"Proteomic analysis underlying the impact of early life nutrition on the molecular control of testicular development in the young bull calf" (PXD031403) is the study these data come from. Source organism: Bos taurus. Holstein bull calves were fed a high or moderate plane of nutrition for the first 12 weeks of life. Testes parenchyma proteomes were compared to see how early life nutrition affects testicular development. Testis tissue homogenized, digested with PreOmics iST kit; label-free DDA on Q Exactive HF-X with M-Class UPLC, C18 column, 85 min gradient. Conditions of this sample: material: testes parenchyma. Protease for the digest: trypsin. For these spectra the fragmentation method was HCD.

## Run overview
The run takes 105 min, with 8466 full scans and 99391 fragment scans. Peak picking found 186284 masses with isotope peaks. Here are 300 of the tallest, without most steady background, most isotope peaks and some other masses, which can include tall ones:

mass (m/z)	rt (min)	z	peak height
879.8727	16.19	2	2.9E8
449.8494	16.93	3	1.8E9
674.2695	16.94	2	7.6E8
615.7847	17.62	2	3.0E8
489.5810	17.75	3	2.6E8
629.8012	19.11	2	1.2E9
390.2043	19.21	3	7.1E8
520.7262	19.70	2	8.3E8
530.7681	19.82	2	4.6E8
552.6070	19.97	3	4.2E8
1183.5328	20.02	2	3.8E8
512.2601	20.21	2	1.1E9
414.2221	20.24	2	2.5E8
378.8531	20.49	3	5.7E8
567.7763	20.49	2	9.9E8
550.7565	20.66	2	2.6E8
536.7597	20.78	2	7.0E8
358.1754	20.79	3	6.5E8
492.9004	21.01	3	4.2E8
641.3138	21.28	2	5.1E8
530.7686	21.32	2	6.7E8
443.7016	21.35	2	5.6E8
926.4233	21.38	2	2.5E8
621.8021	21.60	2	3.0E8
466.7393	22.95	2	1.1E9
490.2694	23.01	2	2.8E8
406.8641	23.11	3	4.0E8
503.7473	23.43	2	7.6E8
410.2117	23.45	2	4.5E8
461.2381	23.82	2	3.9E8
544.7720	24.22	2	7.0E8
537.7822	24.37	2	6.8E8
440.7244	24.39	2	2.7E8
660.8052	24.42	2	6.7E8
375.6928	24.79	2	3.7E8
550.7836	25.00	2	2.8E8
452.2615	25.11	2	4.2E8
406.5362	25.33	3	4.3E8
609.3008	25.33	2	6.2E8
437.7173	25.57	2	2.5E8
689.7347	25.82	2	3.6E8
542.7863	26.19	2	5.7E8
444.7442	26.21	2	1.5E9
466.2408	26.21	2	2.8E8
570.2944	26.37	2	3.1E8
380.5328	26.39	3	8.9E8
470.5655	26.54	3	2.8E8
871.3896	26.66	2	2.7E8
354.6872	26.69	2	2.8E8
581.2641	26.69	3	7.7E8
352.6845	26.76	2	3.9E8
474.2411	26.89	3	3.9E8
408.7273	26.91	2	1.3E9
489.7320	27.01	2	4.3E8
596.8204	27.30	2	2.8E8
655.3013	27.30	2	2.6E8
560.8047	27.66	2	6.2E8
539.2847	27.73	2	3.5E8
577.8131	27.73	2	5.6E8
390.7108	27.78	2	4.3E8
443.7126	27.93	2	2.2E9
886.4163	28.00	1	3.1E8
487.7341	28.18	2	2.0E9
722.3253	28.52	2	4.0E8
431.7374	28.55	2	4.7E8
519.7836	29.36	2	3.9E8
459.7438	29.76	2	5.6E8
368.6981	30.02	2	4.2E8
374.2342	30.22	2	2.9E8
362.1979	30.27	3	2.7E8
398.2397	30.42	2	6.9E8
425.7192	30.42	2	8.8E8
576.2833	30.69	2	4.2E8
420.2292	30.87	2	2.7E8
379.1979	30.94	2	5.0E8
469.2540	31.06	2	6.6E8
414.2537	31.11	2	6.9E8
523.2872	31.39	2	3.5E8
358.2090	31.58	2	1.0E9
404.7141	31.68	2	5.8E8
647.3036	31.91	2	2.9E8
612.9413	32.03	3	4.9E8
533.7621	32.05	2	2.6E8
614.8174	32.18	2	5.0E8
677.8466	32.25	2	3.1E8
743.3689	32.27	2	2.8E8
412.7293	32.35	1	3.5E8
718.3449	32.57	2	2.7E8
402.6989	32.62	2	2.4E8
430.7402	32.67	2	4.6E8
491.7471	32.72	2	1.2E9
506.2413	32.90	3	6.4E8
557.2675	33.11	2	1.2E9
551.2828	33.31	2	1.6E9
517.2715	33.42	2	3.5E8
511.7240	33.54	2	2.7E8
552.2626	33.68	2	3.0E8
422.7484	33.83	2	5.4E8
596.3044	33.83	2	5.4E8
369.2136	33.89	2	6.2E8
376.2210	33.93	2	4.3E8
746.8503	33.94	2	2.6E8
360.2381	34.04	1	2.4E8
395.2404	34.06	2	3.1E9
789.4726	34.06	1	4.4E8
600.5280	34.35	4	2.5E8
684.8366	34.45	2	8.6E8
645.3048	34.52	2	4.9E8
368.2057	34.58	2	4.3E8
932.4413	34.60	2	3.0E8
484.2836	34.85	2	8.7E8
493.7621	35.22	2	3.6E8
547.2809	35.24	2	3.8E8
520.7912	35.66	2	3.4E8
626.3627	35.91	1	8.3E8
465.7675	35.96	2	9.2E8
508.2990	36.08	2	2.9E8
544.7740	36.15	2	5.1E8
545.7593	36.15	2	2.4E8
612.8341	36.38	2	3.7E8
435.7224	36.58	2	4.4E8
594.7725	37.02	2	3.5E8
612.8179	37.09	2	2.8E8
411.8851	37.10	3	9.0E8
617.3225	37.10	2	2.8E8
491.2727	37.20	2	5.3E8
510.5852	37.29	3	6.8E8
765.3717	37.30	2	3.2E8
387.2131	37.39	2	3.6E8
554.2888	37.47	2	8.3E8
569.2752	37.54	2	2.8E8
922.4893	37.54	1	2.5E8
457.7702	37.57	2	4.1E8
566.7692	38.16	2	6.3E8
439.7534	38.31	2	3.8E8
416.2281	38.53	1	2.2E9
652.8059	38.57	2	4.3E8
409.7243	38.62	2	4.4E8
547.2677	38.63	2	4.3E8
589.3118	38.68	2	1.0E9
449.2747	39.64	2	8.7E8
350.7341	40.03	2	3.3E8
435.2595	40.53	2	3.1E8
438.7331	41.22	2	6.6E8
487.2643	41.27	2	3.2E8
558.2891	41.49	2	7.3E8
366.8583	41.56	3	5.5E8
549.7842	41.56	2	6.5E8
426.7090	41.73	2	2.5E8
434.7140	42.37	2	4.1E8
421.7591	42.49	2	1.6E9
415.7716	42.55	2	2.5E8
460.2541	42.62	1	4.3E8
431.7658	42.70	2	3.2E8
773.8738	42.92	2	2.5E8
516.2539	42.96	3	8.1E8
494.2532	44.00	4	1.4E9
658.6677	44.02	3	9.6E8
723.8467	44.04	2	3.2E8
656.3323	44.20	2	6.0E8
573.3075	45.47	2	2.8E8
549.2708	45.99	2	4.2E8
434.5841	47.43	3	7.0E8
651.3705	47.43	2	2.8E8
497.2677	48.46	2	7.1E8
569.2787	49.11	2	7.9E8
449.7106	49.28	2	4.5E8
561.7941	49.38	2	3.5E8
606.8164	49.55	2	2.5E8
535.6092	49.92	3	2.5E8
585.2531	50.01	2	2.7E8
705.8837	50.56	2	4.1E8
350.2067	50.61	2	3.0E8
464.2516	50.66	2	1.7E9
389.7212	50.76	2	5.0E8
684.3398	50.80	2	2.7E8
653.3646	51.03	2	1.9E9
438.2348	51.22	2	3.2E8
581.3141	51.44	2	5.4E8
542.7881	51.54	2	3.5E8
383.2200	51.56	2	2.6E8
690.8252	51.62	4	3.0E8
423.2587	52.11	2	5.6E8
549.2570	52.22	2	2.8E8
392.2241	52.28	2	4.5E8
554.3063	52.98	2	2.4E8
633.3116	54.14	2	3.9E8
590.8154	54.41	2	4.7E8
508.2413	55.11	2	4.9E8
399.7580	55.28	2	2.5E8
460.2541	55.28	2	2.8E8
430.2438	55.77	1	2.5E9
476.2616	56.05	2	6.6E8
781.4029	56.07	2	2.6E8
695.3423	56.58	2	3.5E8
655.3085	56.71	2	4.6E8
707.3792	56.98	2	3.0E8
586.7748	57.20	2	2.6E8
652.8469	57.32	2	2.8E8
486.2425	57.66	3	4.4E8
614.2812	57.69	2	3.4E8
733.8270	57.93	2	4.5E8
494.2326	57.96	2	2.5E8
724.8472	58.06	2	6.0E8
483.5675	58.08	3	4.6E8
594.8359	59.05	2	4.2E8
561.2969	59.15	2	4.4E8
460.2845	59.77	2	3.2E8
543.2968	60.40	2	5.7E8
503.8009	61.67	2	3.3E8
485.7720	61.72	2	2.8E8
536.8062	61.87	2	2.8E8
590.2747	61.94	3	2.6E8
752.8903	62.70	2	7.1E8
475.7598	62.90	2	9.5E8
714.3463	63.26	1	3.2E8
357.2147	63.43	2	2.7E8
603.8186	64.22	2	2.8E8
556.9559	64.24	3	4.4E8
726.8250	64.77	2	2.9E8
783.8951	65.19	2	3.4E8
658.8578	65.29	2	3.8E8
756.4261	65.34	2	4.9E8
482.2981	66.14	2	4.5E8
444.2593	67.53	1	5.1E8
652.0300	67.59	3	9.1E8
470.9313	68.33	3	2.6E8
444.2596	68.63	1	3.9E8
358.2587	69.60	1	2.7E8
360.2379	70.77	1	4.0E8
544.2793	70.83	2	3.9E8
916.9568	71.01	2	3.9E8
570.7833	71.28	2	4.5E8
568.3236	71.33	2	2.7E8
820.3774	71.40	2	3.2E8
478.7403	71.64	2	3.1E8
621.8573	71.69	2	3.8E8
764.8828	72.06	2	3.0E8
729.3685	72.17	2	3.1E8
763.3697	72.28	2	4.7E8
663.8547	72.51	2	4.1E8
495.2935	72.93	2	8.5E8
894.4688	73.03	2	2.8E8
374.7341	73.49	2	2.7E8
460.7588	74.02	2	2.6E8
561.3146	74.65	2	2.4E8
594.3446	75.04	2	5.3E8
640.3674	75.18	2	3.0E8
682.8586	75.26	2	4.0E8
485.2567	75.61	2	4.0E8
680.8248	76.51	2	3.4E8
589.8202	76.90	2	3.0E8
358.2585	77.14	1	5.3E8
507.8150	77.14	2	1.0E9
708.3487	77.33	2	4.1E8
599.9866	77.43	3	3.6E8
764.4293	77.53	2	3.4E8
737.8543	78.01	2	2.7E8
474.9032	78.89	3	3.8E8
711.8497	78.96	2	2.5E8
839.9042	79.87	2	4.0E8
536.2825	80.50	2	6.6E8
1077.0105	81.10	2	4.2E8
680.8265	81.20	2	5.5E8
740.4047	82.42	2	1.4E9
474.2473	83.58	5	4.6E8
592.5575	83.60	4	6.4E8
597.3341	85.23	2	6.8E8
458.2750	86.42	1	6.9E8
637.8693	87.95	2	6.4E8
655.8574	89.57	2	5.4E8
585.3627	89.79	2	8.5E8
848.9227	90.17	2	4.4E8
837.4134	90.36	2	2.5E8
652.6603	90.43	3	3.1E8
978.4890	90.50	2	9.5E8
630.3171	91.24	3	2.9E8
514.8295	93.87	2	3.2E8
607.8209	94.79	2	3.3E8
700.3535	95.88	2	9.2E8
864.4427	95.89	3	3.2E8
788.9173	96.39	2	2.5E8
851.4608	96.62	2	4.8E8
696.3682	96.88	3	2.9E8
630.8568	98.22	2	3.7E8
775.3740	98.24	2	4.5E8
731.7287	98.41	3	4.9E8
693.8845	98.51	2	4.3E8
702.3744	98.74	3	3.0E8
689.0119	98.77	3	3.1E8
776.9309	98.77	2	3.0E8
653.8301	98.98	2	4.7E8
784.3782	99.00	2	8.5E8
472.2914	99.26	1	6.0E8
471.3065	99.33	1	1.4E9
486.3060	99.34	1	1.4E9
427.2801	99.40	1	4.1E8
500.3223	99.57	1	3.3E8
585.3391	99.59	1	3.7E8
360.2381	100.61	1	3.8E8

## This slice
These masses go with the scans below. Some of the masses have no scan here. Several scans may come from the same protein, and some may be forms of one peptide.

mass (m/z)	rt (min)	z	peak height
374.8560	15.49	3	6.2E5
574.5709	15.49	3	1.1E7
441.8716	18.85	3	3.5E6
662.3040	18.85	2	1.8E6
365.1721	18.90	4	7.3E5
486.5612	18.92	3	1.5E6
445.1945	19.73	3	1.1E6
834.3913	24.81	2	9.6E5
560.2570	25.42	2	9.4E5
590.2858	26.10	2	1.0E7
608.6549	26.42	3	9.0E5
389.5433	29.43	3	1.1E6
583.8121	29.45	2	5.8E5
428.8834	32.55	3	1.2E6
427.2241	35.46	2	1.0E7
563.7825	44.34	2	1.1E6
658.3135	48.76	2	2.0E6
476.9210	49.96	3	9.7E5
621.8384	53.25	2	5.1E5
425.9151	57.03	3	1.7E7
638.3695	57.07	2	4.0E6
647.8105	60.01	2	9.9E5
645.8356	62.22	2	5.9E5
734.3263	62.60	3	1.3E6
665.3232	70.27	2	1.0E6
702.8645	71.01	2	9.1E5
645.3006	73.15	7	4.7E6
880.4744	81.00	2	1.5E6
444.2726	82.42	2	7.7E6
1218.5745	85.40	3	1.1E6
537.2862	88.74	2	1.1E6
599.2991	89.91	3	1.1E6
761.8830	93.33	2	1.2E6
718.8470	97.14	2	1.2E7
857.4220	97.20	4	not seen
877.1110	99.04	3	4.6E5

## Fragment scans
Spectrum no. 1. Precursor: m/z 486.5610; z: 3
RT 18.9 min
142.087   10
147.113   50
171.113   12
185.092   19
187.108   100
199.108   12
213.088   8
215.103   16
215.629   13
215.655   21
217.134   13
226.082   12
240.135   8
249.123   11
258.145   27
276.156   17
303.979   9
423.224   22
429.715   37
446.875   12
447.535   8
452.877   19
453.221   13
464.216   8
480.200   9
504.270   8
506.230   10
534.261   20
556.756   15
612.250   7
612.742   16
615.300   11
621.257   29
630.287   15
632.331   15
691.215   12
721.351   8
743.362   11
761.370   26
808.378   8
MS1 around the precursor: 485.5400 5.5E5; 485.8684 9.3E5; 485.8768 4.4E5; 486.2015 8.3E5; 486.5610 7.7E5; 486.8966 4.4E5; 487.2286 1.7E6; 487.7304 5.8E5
ID: TPFTSTDEHAHSK
ID confidence: highly likely
Other candidates: nothing close
Protein: Centrosomal protein of 170 kDa (CEP170, A0A3Q1MBV9)
Interpreted peaks: y1+ +K = 147.11; y9++ = 506.23; y10++ +T = 556.76; y11++ +F = 630.29; y12+++ +P = 452.88; b2+ +TP = 199.11; b5+ +FTS = 534.26; a2+ = 171.11

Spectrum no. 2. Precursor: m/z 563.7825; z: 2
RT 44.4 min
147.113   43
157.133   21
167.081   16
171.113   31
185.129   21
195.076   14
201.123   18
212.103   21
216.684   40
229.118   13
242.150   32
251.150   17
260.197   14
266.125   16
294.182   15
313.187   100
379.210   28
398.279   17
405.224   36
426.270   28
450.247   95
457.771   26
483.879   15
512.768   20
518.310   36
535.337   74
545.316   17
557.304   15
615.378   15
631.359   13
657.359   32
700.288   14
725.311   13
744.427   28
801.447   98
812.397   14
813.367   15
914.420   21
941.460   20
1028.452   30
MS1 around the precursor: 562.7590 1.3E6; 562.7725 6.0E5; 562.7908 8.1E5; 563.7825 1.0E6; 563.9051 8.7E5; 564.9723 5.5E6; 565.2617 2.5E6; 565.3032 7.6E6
ID: unassigned

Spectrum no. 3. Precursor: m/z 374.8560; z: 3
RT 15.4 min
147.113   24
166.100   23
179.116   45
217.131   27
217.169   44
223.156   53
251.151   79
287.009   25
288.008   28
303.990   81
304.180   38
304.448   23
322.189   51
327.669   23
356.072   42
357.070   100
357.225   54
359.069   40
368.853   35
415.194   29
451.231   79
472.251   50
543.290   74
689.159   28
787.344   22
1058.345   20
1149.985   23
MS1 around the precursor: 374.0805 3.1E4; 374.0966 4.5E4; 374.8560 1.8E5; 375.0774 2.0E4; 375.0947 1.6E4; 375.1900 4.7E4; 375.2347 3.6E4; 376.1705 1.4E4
ID: unidentified

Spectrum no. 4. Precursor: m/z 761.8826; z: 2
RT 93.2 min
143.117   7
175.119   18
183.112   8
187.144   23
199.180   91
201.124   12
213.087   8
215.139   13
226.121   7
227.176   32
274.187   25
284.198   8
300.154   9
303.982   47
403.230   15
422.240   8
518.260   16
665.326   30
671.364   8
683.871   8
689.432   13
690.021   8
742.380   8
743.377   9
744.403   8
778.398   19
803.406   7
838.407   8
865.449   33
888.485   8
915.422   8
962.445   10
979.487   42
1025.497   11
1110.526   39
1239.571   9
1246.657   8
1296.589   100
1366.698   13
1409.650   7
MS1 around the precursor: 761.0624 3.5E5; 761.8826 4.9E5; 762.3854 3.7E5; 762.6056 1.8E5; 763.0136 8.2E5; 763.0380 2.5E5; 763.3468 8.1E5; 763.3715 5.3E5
ID: LIGEMNSLFDEVR
ID confidence: almost certain
Other candidates: nothing close
Protein: Syntaxin-18 (STX18, A5PJR7)
Interpreted peaks: y1+ +R = 175.12; y2+ +V = 274.19; y3+ +E = 403.23; y4+ +D = 518.26; y5+ +F = 665.33; y7+ +SL = 865.45; y8+ +N = 979.49; y9+ +M = 1110.53; y10+ +E = 1239.57; y11+ +G = 1296.59; b2+ +LI = 227.18; b3+ +G = 284.20; a2+ = 199.18; int(SL-H2O) = 183.11; int(SL) = 201.12; int(IGE) = 300.15

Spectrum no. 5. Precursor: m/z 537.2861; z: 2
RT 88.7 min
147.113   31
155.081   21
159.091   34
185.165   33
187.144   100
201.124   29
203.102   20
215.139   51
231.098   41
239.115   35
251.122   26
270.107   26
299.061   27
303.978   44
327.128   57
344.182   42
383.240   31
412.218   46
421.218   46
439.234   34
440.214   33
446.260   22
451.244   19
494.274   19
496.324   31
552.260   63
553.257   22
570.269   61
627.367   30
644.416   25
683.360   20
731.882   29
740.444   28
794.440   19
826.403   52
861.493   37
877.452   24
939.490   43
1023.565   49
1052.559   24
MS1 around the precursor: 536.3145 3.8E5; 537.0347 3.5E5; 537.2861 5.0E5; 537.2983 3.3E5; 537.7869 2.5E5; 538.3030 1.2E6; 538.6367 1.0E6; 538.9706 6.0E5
ID: unassigned

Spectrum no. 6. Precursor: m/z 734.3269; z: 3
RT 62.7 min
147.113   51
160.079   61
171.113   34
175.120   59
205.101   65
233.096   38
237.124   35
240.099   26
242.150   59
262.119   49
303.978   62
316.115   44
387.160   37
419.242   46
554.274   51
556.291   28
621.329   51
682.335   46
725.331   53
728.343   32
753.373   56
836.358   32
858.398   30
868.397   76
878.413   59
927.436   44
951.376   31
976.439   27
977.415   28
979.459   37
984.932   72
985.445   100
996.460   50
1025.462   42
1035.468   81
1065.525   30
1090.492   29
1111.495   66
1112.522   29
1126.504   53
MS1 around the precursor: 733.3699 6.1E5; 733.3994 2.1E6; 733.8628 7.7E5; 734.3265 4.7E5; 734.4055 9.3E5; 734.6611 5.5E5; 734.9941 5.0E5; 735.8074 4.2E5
ID: MTDTERDQIDQDAQTFMR
ID confidence: almost certain
Other candidates: nothing close
Protein: Syntaxin-18 (STX18, A5PJR7)
Interpreted peaks: y1+ +R = 175.12; y4+ +TFM = 554.27; y5+ +Q = 682.34; y6+ +A = 753.37; y7+ +D = 868.40; y8+ +Q = 996.46; y9+ +D = 1111.50; y15++ = 927.44; y16++ +D = 984.93; y17++ +T = 1035.47; b2+ +MT = 233.10; b8+ = 977.42; b9+ +I = 1090.49; y12-H2O++ = 725.33; y16-NH3++ = 976.44; a2+ = 205.10; int(QI) = 242.15

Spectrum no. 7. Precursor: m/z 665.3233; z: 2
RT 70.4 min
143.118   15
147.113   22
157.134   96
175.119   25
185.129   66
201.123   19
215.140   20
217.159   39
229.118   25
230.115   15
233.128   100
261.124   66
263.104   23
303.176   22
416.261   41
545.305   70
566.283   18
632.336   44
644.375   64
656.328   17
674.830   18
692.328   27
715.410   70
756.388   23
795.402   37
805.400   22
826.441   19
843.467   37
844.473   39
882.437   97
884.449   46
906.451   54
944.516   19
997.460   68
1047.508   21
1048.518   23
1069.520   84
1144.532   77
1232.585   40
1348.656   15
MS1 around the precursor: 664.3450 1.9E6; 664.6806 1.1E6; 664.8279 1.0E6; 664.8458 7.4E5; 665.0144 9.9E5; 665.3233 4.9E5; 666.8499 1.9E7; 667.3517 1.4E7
ID: PYYTLTWEEK
ID confidence: highly likely
Other candidates: nothing close
Protein: Protein HEXIM1 (HEXIM1, Q0X0C4)
Interpreted peaks: y1+ +K = 147.11; y5+ = 692.33; y7+ +TL = 906.45; y8+ +Y = 1069.52; y9+ +Y = 1232.59; b2+ +PY = 261.12; a2+ = 233.13

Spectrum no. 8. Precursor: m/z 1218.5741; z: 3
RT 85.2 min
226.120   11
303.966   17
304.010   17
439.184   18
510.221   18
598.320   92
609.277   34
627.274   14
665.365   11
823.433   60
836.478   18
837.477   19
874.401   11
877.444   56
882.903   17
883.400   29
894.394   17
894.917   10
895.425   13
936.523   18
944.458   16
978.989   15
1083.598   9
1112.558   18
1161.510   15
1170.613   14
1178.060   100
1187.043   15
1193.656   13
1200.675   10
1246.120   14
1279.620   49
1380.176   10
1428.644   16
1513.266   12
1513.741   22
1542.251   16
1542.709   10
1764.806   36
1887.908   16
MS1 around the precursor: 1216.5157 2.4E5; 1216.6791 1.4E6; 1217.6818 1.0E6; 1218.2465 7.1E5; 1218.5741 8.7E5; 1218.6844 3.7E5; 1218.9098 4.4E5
ID: GTNVM(ox)VTHYFLPPEDAVPTDDDSGTVPDYNQLK at M+2
ID confidence: about even
Other candidates: nothing close
Protein: Host cell factor 1 (HCFC1, E1BGF3), if the peptide is right
Interpreted peaks: y5+ = 665.37; y7+ +PD = 877.44; y16+ = 1764.81; y16++ = 882.90; y22++ = 1187.04; b11+ = 1279.62; b16++ = 894.92; b17+ +V = 1887.91; b17++ = 944.46; y16-NH3++ = 874.40; int(PPED) = 439.18; int(PPEDA) = 510.22; y16++ isotope = 883.40; b16++ isotope = 895.43

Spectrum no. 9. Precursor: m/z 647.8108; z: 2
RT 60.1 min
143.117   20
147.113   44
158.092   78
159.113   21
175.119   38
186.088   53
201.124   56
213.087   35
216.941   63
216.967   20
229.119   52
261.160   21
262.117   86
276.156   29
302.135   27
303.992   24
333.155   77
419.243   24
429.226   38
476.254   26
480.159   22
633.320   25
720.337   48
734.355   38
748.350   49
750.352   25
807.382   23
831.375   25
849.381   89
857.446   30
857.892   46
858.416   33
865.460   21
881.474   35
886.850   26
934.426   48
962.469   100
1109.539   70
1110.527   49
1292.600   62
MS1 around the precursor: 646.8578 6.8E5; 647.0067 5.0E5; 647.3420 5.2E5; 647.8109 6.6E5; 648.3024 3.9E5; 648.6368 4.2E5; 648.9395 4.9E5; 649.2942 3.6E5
ID: NAFLESELDEK
ID confidence: almost certain
Other candidates: nothing close
Protein: Nuclear distribution protein nudE-like 1 (NDEL1, G3N184)
Interpreted peaks: y1+ +K = 147.11; y2+ +E = 276.16; y6+ = 720.34; y7+ +E = 849.38; y8+ +L = 962.47; y9+ +F = 1109.54; b2+ +NA = 186.09; b3+ +F = 333.16; y7-H2O+ = 831.38; a2+ = 158.09

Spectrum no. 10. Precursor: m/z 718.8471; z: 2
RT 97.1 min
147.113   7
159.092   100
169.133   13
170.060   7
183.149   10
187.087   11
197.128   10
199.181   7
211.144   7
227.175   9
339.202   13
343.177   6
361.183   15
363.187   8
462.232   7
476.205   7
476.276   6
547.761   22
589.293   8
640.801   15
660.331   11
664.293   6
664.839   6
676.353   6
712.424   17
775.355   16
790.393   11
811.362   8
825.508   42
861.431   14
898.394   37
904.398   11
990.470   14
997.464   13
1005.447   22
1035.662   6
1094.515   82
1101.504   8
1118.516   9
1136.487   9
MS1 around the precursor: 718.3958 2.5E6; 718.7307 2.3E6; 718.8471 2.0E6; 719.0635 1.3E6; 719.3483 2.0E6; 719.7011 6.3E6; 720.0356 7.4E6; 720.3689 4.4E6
ID: GVWPVSFSDWEK
ID confidence: almost certain
Other candidates: nothing close
Protein: NADPH:adrenodoxin oxidoreductase, mitochondrial (FDXR, P08165)
Interpreted peaks: y1+ +K = 147.11; y3+ +WE = 462.23; y5+ +SD = 664.29; y6+ +F = 811.36; y7+ +S = 898.39; y8+ +V = 997.46; y9+ +P = 1094.52; y9++ = 547.76; y10++ +W = 640.80; b3+ +GVW = 343.18; int(PV-CO) = 169.13; int(PV) = 197.13; Imm-W = 159.09
Looks chimeric with: ILLQGTPVAQMTEDAIDGER (3+, m/z 719.70): b2+ = 227.18; y3+ = 361.18; y5+ = 589.29; y6+ = 660.33; y7+ = 775.36; y8+ = 904.40; y9+ = 1005.45; y10+ = 1136.49

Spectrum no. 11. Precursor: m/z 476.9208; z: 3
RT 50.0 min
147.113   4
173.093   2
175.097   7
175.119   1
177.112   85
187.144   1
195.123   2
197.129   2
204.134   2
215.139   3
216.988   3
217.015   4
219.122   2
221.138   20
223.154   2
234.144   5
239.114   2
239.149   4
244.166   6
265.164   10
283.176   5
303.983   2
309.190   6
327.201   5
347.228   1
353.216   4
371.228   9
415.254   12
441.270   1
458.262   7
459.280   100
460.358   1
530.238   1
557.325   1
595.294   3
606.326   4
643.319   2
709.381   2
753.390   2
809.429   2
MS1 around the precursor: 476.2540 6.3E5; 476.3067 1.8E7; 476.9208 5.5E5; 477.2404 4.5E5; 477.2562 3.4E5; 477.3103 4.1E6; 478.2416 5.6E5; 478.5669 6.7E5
ID: THFSGITQEALPK
ID confidence: highly likely
Other candidates: nothing close
Protein: Corticosteroid-binding globulin (SERPINA6, E1BF81)
Interpreted peaks: y1+ +K = 147.11; y2+ +P = 244.17; y5+ +EAL = 557.33; b2+ +TH = 239.11; b5+ +FSG = 530.24; b6+ +I = 643.32

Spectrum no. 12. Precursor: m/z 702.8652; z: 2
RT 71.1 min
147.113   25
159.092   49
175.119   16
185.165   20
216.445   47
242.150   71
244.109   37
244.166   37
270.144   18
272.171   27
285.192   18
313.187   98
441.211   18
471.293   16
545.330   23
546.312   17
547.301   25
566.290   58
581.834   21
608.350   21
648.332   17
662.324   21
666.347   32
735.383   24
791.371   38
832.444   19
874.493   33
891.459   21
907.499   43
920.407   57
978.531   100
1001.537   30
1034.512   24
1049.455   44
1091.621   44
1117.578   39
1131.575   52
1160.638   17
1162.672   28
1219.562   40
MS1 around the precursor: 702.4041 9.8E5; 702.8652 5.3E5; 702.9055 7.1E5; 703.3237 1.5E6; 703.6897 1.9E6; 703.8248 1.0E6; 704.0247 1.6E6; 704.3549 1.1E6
ID: SSLGEVDTVAGLEK
ID confidence: about even
Other candidates: nothing close
Protein: Phosphodiesterase 4D interacting protein (PDE4DIP, A0A3Q1LKW4), if the peptide is right
Interpreted peaks: y1+ +K = 147.11; y8+ = 832.44; y11+ +GEV = 1117.58; b3-H2O+ = 270.14
Looks chimeric with: GAIAIADAIHGGLPK (2+, m/z 702.40): b3+ = 242.15; y2+ = 244.17; b4+ = 313.19; y5+ = 471.29; y6+ = 608.35; y9+ = 907.50; y10+ = 978.53; y11+ = 1091.62; b13+ = 1160.64

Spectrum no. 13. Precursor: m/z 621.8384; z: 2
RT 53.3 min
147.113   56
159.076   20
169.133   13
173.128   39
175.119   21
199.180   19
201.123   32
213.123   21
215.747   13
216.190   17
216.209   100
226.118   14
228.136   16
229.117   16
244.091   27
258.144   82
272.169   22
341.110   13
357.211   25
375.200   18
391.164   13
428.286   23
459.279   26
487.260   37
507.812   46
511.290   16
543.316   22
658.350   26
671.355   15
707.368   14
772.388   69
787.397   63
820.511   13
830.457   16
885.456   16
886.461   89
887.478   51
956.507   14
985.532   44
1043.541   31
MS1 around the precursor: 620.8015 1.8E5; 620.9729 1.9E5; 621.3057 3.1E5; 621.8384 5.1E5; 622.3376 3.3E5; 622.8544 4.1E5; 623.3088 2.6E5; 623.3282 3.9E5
ID: TGVVVEDASLPR
ID confidence: almost certain
Other candidates: nothing close
Protein: Insulin receptor substrate 1 (IRS1, F1MYE0)
Interpreted peaks: y1+ +R = 175.12; y2+ +P = 272.17; y5+ +ASL = 543.32; y6+ +D = 658.35; y7+ +E = 787.40; y8+ +V = 886.46; y9+ +V = 985.53; b2+ +TG = 159.08; b3+ +V = 258.14; b4+ +V = 357.21

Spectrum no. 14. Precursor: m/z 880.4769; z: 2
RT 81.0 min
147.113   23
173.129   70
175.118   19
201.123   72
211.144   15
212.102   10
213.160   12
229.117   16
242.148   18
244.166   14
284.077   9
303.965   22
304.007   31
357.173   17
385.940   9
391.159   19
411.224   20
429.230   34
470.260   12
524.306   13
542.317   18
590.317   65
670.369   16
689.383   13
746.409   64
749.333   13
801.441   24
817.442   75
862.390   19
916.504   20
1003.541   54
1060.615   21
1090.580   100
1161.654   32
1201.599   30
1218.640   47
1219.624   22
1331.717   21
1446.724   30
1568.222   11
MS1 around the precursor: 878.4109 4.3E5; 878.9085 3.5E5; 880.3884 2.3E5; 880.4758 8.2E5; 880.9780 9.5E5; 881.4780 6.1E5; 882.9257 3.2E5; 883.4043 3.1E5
ID: TVLDLQSSVAGVSENLK
ID confidence: almost certain
Other candidates: nothing close
Protein: EMILIN-2 (EMILIN2, A0A3Q1LL18)
Interpreted peaks: y1+ +K = 147.11; y5+ = 590.32; y6+ +V = 689.38; y7+ +G = 746.41; y8+ +A = 817.44; y9+ +V = 916.50; y10+ +S = 1003.54; y11+ +S = 1090.58; y12+ +Q = 1218.64; y13+ +L = 1331.72; y14+ +D = 1446.72; b2+ +TV = 201.12; b4+ +LD = 429.23; b5+ +L = 542.32; b6+ +Q = 670.37; y12-NH3+ = 1201.60; b4-H2O+ = 411.22; b5-H2O+ = 524.31; a2+ = 173.13; int(VL) = 213.16; int(LD) = 229.12; int(LQ) = 242.15; int(LDLQ) = 470.26

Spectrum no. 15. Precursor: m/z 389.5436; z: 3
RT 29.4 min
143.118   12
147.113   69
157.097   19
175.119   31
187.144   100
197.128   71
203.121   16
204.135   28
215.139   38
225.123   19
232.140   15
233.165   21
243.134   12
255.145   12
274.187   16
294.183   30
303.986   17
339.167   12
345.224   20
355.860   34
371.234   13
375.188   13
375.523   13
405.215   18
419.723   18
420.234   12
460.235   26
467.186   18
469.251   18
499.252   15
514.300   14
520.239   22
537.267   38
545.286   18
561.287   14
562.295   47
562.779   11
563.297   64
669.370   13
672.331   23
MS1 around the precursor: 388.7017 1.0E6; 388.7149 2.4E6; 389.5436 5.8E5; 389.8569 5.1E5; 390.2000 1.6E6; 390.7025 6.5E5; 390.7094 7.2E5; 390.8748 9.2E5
ID: TPEGLSLHNAK
ID confidence: highly likely
Other candidates: nothing close
Protein: Zinc fingers and homeoboxes 3 (ZHX3, A0ABI0NPU6)
Interpreted peaks: y1+ +K = 147.11; y4+ +HNA = 469.25; y6+ +SL = 669.37; y8++ +GL = 420.23; y10+++ +PE = 355.86

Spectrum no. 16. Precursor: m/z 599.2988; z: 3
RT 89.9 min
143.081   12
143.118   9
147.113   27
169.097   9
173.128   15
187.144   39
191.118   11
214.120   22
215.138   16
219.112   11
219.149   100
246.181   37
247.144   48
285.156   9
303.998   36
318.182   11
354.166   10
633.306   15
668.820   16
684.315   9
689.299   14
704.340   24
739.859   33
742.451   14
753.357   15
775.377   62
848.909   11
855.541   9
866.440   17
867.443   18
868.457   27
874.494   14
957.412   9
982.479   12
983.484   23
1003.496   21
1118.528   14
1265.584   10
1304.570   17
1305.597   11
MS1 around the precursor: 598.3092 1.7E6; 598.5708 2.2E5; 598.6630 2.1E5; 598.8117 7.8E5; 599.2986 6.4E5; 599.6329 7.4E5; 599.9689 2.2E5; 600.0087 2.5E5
ID: VFAAAAFDHIC(cam)AFEVK
ID confidence: almost certain
Other candidates: nothing close
Protein: EPM2A interacting protein 1 (EPM2AIP1, A0AAA9T2N9)
Interpreted peaks: y1+ +K = 147.11; y2+ +V = 246.18; y6+ = 753.36; y7+ +I = 866.44; y8+ +H = 1003.50; y9+ +D = 1118.53; y10+ +F = 1265.58; y10++ = 633.31; y11++ +A = 668.82; y12++ +A = 704.34; y13++ +A = 739.86; y14++ +A = 775.38; y15++ +F = 848.91; b2+ +VF = 247.14; b3+ +A = 318.18; a2+ = 219.15; int(AA) = 143.08; int(FA-CO) = 191.12; int(AAA) = 214.12; int(FA) = 219.11; int(AAAA) = 285.16; y7+ isotope = 867.44

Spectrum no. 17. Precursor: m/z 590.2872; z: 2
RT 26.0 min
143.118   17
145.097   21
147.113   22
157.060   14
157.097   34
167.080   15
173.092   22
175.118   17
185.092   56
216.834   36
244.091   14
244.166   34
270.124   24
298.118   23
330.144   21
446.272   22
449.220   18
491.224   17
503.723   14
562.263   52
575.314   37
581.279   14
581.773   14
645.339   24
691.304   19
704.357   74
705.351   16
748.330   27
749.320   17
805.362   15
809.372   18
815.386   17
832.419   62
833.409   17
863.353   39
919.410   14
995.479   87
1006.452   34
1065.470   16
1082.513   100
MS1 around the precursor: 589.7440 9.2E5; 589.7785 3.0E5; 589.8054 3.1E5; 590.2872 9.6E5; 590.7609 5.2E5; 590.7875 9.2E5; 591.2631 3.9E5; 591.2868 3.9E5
ID: PSYQEEAVTR
ID confidence: almost certain
Other candidates: nothing close
Protein: Tripeptidyl-peptidase 1 (TPP1, Q0V8B6)
Interpreted peaks: y1+ +R = 175.12; y4+ +AVT = 446.27; y5+ +E = 575.31; y6+ +E = 704.36; y7+ +Q = 832.42; y8+ +Y = 995.48; y9+ +S = 1082.51; b2+ +PS = 185.09; y7-NH3+ = 815.39; b2-H2O+ = 167.08; b3-H2O+ = 330.14; a2+ = 157.10; prec-H2O++ = 581.28; prec-NH3++ = 581.77

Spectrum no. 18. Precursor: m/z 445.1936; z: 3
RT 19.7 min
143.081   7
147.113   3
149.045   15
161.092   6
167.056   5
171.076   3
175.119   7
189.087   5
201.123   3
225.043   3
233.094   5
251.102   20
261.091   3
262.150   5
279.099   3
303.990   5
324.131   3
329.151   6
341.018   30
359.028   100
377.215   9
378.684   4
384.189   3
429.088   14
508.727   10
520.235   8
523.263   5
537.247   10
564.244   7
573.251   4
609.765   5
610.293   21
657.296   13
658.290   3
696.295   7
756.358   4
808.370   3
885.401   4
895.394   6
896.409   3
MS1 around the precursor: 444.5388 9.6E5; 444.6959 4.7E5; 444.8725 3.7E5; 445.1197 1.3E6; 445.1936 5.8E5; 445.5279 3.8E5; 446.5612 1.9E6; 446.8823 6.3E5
ID: STEMEVHEESR
ID confidence: almost certain
Other candidates: nothing close
Protein: Phosphatase and actin regulator (PHACTR2, A0AAA9RUN2)
Interpreted peaks: y1+ +R = 175.12; y2+ +S = 262.15; y4+ +EE = 520.24; y5+ +H = 657.30; y5++ = 329.15; y6+ +V = 756.36; y6++ = 378.68; y7+ +E = 885.40; y8++ +M = 508.73; y9++ +E = 573.25; b2+ +ST = 189.09; y9-H2O++ = 564.24; b2-H2O+ = 171.08; a2+ = 161.09
Looks chimeric with: IDAHSGDVC(cam)TTR (3+, m/z 444.54): y3+ = 377.22; y4+ = 537.25; b7+ = 696.30; y8+ = 895.39

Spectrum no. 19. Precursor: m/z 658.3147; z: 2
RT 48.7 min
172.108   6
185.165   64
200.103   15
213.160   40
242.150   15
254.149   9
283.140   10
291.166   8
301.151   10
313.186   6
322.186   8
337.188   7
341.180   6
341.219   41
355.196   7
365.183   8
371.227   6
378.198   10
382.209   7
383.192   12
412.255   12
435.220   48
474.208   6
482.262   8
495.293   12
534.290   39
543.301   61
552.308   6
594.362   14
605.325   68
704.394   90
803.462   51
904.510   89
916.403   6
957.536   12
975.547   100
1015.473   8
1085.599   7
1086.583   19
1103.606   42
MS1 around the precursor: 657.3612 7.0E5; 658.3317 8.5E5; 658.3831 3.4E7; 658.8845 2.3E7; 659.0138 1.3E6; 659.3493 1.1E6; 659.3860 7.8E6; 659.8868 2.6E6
ID: NSVVTQDDYFK
ID confidence: about even
Other candidates: nothing close
Protein: Deleted in azoospermia like (DAZL, A0AAA9SUZ7), if the peptide is right
Interpreted peaks: y7+ = 916.40; y8+ +V = 1015.47; b3+ +NSV = 301.15; b3-H2O+ = 283.14; b4-H2O+ = 382.21; b4-NH3+ = 383.19
Looks chimeric with: VLQATVVAVGSGSK (2+, m/z 658.38): b2+ = 213.16; y3+ = 291.17; b3+ = 341.22; y4+ = 378.20; b4+ = 412.26; y5+ = 435.22; y6+ = 534.29; y7+ = 605.33; y8+ = 704.39; y9+ = 803.46; y10+ = 904.51; y11+ = 975.55; y12+ = 1103.61

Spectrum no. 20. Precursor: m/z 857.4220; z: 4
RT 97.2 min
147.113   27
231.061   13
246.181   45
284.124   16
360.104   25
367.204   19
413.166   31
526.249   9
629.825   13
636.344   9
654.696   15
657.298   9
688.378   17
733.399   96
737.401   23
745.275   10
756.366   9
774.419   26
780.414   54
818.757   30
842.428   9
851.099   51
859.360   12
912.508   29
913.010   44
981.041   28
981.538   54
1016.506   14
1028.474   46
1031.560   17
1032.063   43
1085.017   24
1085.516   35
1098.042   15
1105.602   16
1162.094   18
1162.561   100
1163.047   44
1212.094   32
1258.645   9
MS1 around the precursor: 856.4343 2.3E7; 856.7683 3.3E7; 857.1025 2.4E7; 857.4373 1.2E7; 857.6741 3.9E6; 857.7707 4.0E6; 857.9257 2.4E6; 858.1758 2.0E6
ID: DAYHAVVLSYGAEDHQALDIPGEELPGVFSAR
ID confidence: about even
Other candidates: nothing close
Protein: NADPH:adrenodoxin oxidoreductase, mitochondrial (FDXR, P08165), if the peptide is right
Interpreted peaks: y6+ = 636.34; y7+ +P = 733.40; y7++ = 367.20; y12+ = 1258.65; y12++ = 629.83; b6+ = 657.30; b7+ +V = 756.37; b19++ = 1028.47; b20++ +I = 1085.02; int(PGE) = 284.12; int(PGEE) = 413.17; int(PGEEL) = 526.25; b20++ isotope = 1085.52

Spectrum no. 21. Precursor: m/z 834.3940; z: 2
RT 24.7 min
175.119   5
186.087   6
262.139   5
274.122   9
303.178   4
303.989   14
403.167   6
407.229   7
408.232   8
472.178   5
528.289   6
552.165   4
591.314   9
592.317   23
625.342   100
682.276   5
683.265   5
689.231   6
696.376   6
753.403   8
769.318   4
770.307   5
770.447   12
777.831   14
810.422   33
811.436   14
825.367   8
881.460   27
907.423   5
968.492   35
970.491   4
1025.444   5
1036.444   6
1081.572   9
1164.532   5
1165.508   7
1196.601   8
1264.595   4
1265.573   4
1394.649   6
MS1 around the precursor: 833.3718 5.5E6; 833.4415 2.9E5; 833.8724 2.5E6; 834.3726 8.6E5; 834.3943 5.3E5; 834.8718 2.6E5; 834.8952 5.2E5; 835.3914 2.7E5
ID: GQNGDDLSAGGAPPQQR
ID confidence: almost certain
Other candidates: nothing close
Protein: Protein HEXIM1 (HEXIM1, Q0X0C4)
Interpreted peaks: y1+ +R = 175.12; y2+ +Q = 303.18; y4+ +PQ = 528.29; y5+ +P = 625.34; y6+ +A = 696.38; y7+ +G = 753.40; y8+ +G = 810.42; y9+ +A = 881.46; y10+ +S = 968.49; y11+ +L = 1081.57; y12+ +D = 1196.60; b2+ +GQ = 186.09; b5+ +NGD = 472.18; b7-H2O+ = 682.28; b7-NH3+ = 683.27; b8-H2O+ = 769.32

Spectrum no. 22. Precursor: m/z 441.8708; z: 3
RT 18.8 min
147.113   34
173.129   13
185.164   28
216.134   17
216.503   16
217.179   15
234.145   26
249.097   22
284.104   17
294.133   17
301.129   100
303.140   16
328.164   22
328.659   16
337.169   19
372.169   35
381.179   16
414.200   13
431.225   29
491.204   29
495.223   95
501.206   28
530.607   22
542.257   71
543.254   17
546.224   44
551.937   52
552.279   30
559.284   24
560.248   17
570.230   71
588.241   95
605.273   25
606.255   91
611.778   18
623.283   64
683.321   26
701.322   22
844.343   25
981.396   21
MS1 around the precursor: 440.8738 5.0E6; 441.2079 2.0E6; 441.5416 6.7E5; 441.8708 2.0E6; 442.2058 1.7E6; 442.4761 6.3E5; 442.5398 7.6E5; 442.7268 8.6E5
ID: YHAESLQNM(ox)SK
ID confidence: almost certain
Other candidates: nothing close
Protein: Protein HEXIM1 (HEXIM1, Q0X0C4)
Interpreted peaks: y1+ +K = 147.11; y2+ +S = 234.15; y3+ +M(ox) = 381.18; y4+ +N = 495.22; y5+ +Q = 623.28; b2+ +YH = 301.13; b3+ +A = 372.17; b4+ +E = 501.21; b5+ +S = 588.24; b6+ +L = 701.32; y2-H2O+ = 216.13; y4-CH4SO+ = 431.23; y5-CH4SO+ = 559.28; y5-H2O+ = 605.27; y5-NH3+ = 606.26; y5-H2O++ = 303.14; b5-H2O+ = 570.23; b6-H2O+ = 683.32; a5+ = 560.25

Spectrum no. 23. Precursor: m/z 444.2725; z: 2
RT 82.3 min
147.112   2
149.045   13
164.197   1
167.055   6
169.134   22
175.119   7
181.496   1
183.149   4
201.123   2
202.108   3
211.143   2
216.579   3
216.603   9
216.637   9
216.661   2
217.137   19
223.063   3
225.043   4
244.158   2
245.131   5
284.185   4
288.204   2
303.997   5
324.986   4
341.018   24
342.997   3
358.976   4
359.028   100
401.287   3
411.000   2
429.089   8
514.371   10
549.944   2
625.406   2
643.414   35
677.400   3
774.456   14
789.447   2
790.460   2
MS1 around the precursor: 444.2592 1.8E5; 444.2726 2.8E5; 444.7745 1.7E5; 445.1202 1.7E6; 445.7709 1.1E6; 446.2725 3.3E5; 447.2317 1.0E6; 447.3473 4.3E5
ID: LMELLLR
ID confidence: almost certain
Other candidates: nothing close
Protein: NADPH:adrenodoxin oxidoreductase, mitochondrial (FDXR, P08165)
Interpreted peaks: y1+ +R = 175.12; y2+ +L = 288.20; y3+ +L = 401.29; y4+ +L = 514.37; y5+ +E = 643.41; y6+ +M = 774.46; b2+ +LM = 245.13; y5-H2O+ = 625.41; a2+ = 217.14

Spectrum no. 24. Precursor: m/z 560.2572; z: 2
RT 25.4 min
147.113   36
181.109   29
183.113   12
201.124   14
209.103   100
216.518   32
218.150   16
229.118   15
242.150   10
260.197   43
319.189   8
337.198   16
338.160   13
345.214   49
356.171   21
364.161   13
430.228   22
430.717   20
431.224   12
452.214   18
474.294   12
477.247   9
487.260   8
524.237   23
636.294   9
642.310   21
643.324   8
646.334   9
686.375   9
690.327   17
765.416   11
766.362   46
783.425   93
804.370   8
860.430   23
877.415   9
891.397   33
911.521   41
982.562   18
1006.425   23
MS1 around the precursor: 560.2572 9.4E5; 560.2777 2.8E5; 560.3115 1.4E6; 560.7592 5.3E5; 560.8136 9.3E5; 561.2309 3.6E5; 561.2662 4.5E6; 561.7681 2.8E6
ID: IDSNGGDQWK
ID confidence: almost certain
Other candidates: nothing close
Protein: F-box only protein 6 (FBXO6, Q3SX24)
Interpreted peaks: y1+ +K = 147.11; y6+ = 690.33; y7+ +N = 804.37; y8+ +S = 891.40; y9+ +D = 1006.43; b2+ +ID = 229.12; a2+ = 201.12

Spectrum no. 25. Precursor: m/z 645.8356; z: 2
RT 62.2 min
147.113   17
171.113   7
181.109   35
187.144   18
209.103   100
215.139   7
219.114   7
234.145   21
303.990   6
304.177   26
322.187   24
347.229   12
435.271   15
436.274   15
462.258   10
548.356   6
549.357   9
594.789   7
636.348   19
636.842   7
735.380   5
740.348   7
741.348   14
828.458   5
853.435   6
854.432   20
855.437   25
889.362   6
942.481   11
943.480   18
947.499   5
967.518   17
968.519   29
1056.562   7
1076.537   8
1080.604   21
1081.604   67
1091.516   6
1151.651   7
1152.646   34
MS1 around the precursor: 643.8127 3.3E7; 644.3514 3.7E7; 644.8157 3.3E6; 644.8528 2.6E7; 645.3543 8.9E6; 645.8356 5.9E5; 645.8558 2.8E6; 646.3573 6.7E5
ID: TLEANEMLLEK
ID confidence: highly likely
Other candidates: nothing close
Protein: Phosphodiesterase 4D interacting protein (PDE4DIP, A0A3Q1LKW4)
Interpreted peaks: y1+ +K = 147.11; y8+ = 947.50; y9+ +E = 1076.54; b2+ +TL = 215.14; a2+ = 187.14
Looks chimeric with: HALIIYDDLSK (2+, m/z 644.35): b2+ = 209.10; y2+ = 234.15; b3+ = 322.19; y3+ = 347.23; b4+ = 435.27; y4+ = 462.26; b5+ = 548.36; y6+ = 740.35; y7+ = 853.44

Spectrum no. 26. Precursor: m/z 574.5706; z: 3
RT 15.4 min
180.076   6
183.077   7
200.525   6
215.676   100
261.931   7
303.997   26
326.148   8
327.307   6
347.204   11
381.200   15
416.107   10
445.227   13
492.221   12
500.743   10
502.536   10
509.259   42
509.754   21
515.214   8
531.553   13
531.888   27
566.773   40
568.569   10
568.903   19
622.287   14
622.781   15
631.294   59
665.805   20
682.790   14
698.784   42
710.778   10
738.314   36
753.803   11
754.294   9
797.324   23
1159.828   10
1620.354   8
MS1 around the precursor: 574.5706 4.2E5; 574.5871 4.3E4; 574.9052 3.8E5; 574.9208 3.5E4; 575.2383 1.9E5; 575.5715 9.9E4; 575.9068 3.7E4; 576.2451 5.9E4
ID: not identified

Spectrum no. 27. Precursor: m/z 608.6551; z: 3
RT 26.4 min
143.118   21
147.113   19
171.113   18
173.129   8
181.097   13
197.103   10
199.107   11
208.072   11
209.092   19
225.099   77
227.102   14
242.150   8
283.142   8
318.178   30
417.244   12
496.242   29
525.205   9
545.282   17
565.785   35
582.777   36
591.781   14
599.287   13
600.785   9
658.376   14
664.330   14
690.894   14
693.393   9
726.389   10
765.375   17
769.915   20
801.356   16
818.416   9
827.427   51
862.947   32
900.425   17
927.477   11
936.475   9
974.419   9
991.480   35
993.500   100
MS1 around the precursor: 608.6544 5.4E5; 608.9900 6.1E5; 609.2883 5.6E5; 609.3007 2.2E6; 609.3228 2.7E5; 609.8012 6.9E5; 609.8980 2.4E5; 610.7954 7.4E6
ID: VADSATEVQHKPTEALK
ID confidence: highly likely
Other candidates: nothing close
Protein: Centrosomal protein of 170 kDa (CEP170, A0A3Q1MBV9)
Interpreted peaks: y1+ +K = 147.11; y6+ = 658.38; y13++ = 726.39; y14++ +S = 769.92; y15++ +D = 827.43; y16++ +A = 862.95; b2+ +VA = 171.11; y15-H2O++ = 818.42; a2+ = 143.12
Looks chimeric with: SHGQDYLVGNK (2+, m/z 609.30): b2+ = 225.10; y3+ = 318.18; y4+ = 417.24; b5+ = 525.21; y6+ = 693.39; b7+ = 801.36; b8+ = 900.43; y8+ = 936.48; y9+ = 993.50

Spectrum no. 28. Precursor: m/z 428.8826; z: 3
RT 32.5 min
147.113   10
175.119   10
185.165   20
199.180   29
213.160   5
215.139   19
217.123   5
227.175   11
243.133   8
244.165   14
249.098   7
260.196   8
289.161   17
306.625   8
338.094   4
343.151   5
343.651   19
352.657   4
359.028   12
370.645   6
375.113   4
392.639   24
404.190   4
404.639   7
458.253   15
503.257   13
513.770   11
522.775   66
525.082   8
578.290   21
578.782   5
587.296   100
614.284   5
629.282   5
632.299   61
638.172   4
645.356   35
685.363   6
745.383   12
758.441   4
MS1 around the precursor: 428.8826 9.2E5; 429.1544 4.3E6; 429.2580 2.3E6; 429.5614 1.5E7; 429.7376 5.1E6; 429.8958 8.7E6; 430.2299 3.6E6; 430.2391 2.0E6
ID: DRLDEPHFGAK
ID confidence: about even
Other candidates: nothing close
Protein: Protein phosphatase 1L (PPM1L, A5PJZ2), if the peptide is right
Interpreted peaks: y1+ +K = 147.11; b5+ = 629.28
Looks chimeric with: LLEVDNR (2+, m/z 429.74): y1+ = 175.12; b2+ = 227.18; y2+ = 289.16; y3+ = 404.19; y4+ = 503.26; y5+ = 632.30; y6+ = 745.38

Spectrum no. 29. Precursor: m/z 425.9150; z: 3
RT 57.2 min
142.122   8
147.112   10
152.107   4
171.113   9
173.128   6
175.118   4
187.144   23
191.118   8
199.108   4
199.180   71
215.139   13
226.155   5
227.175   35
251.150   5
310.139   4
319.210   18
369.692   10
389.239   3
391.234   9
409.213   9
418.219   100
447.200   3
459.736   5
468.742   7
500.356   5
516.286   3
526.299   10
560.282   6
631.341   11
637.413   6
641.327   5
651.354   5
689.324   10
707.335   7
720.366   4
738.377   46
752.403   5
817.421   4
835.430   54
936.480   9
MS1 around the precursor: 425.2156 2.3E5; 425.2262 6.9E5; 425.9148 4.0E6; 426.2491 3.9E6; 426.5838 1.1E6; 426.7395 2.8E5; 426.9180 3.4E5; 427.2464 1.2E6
ID: ILLTPPDHLEK
ID confidence: almost certain
Other candidates: nothing close
Protein: NADPH:adrenodoxin oxidoreductase, mitochondrial (FDXR, P08165)
Interpreted peaks: y1+ +K = 147.11; y3+ +LE = 389.24; y4+ +H = 526.30; y5+ +D = 641.33; y6+ +P = 738.38; y6++ = 369.69; y7+ +P = 835.43; y7++ = 418.22; y8+ +T = 936.48; y8++ = 468.74; b2+ +IL = 227.18; y6-H2O+ = 720.37; y7-H2O+ = 817.42; y7-H2O++ = 409.21; y8-H2O++ = 459.74; a2+ = 199.18; int(TP-CO) = 171.11; int(LT-CO) = 187.14; int(TP) = 199.11; int(LT) = 215.14; int(HL) = 251.15; int(PPD) = 310.14; int(PPDH) = 447.20; int(PPDHL) = 560.28; int(PPDHLE) = 689.32

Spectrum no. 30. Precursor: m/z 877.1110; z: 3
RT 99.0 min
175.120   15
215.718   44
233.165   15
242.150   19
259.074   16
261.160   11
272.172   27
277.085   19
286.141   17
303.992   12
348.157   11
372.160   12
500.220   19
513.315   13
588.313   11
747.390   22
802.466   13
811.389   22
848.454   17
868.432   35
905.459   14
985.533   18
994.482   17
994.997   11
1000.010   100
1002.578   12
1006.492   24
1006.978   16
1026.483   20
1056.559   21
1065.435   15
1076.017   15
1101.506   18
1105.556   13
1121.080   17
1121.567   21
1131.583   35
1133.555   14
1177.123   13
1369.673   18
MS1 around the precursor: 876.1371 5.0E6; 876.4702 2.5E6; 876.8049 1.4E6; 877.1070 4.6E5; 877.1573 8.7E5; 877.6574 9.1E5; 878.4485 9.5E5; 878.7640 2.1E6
ID: EM(ox)IQLPGTRPMLDPADFLGLQDR
ID confidence: highly likely
Other candidates: nothing close
Protein: NADPH:adrenodoxin oxidoreductase, mitochondrial (FDXR, P08165)
Interpreted peaks: y1+ +R = 175.12; y5+ = 588.31; y7+ +FL = 848.45; y10+ +PAD = 1131.58; y18++ = 1000.01; y19++ +L = 1056.56; y20+++ +Q = 747.39; y21++ +I = 1177.12; b2+ +EM(ox) = 277.09; b2-H2O+ = 259.07; b3-H2O+ = 372.16; b4-H2O+ = 500.22; b8-H2O+ = 868.43; b10-H2O+ = 1121.57; int(FL-CO) = 233.17; int(IQ) = 242.15; int(FL) = 261.16

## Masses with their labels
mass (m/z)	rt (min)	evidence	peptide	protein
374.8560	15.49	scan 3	no label	-
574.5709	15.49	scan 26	no label	-
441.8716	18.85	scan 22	YHAESLQNM(ox)SK	HEXIM1
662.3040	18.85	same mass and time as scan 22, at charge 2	YHAESLQNM(ox)SK	HEXIM1
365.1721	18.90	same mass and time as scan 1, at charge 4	TPFTSTDEHAHSK	CEP170
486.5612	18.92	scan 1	TPFTSTDEHAHSK	CEP170
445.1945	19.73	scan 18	STEMEVHEESR	PHACTR2
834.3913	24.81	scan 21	GQNGDDLSAGGAPPQQR	HEXIM1
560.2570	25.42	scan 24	IDSNGGDQWK	FBXO6
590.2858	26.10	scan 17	PSYQEEAVTR	TPP1
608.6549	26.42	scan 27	VADSATEVQHKPTEALK	CEP170
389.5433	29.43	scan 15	TPEGLSLHNAK	ZHX3
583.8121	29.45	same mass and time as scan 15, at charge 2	TPEGLSLHNAK	ZHX3
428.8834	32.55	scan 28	DRLDEPHFGAK (uncertain)	PPM1L, if the peptide is right
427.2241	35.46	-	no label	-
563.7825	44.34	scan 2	no label	-
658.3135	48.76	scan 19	NSVVTQDDYFK (uncertain)	DAZL, if the peptide is right
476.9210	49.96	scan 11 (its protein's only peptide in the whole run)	THFSGITQEALPK	SERPINA6 (rests on one peptide)
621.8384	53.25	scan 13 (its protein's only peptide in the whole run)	TGVVVEDASLPR	IRS1 (rests on one peptide)
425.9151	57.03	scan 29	ILLTPPDHLEK	FDXR
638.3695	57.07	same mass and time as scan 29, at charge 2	ILLTPPDHLEK	FDXR
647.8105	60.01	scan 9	NAFLESELDEK	NDEL1
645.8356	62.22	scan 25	TLEANEMLLEK	PDE4DIP
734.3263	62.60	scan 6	MTDTERDQIDQDAQTFMR	STX18
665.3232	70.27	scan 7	PYYTLTWEEK	HEXIM1
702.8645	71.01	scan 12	SSLGEVDTVAGLEK (uncertain)	PDE4DIP, if the peptide is right
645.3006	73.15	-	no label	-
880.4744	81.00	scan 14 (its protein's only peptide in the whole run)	TVLDLQSSVAGVSENLK	EMILIN2 (rests on one peptide)
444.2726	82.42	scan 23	LMELLLR	FDXR
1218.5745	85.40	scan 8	GTNVM(ox)VTHYFLPPEDAVPTDDDSGTVPDYNQLK at M+2 (uncertain)	HCFC1, if the peptide is right
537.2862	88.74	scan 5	no label	-
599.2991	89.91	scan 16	VFAAAAFDHIC(cam)AFEVK	EPM2AIP1
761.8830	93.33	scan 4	LIGEMNSLFDEVR	STX18
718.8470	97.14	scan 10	GVWPVSFSDWEK	FDXR
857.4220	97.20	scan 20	DAYHAVVLSYGAEDHQALDIPGEELPGVFSAR (uncertain)	FDXR, if the peptide is right
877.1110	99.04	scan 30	EM(ox)IQLPGTRPMLDPADFLGLQDR	FDXR

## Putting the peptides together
- Scans 1 and 27: 2 peptides of Centrosomal protein of 170 kDa (CEP170, A0A3Q1MBV9). These scans cover residues 143-159 and 1118-1130 of its 1647 residues.
- Scans 4 and 6: 2 peptides of Syntaxin-18 (STX18, A5PJR7). These scans cover residues 88-105 and 242-254 of its 335 residues.
- Scans 7, 21 and 22: 3 peptides of Protein HEXIM1 (HEXIM1, Q0X0C4). These scans cover residues 91-107, 127-136 and 235-245 of its 320 residues.
- Scans 10, 23, 29 and 30: 4 peptides of NADPH:adrenodoxin oxidoreductase, mitochondrial (FDXR, P08165). These scans cover residues 195-205, 244-266, 277-283 and 450-461 of its 492 residues. Scan 20 may belong here too.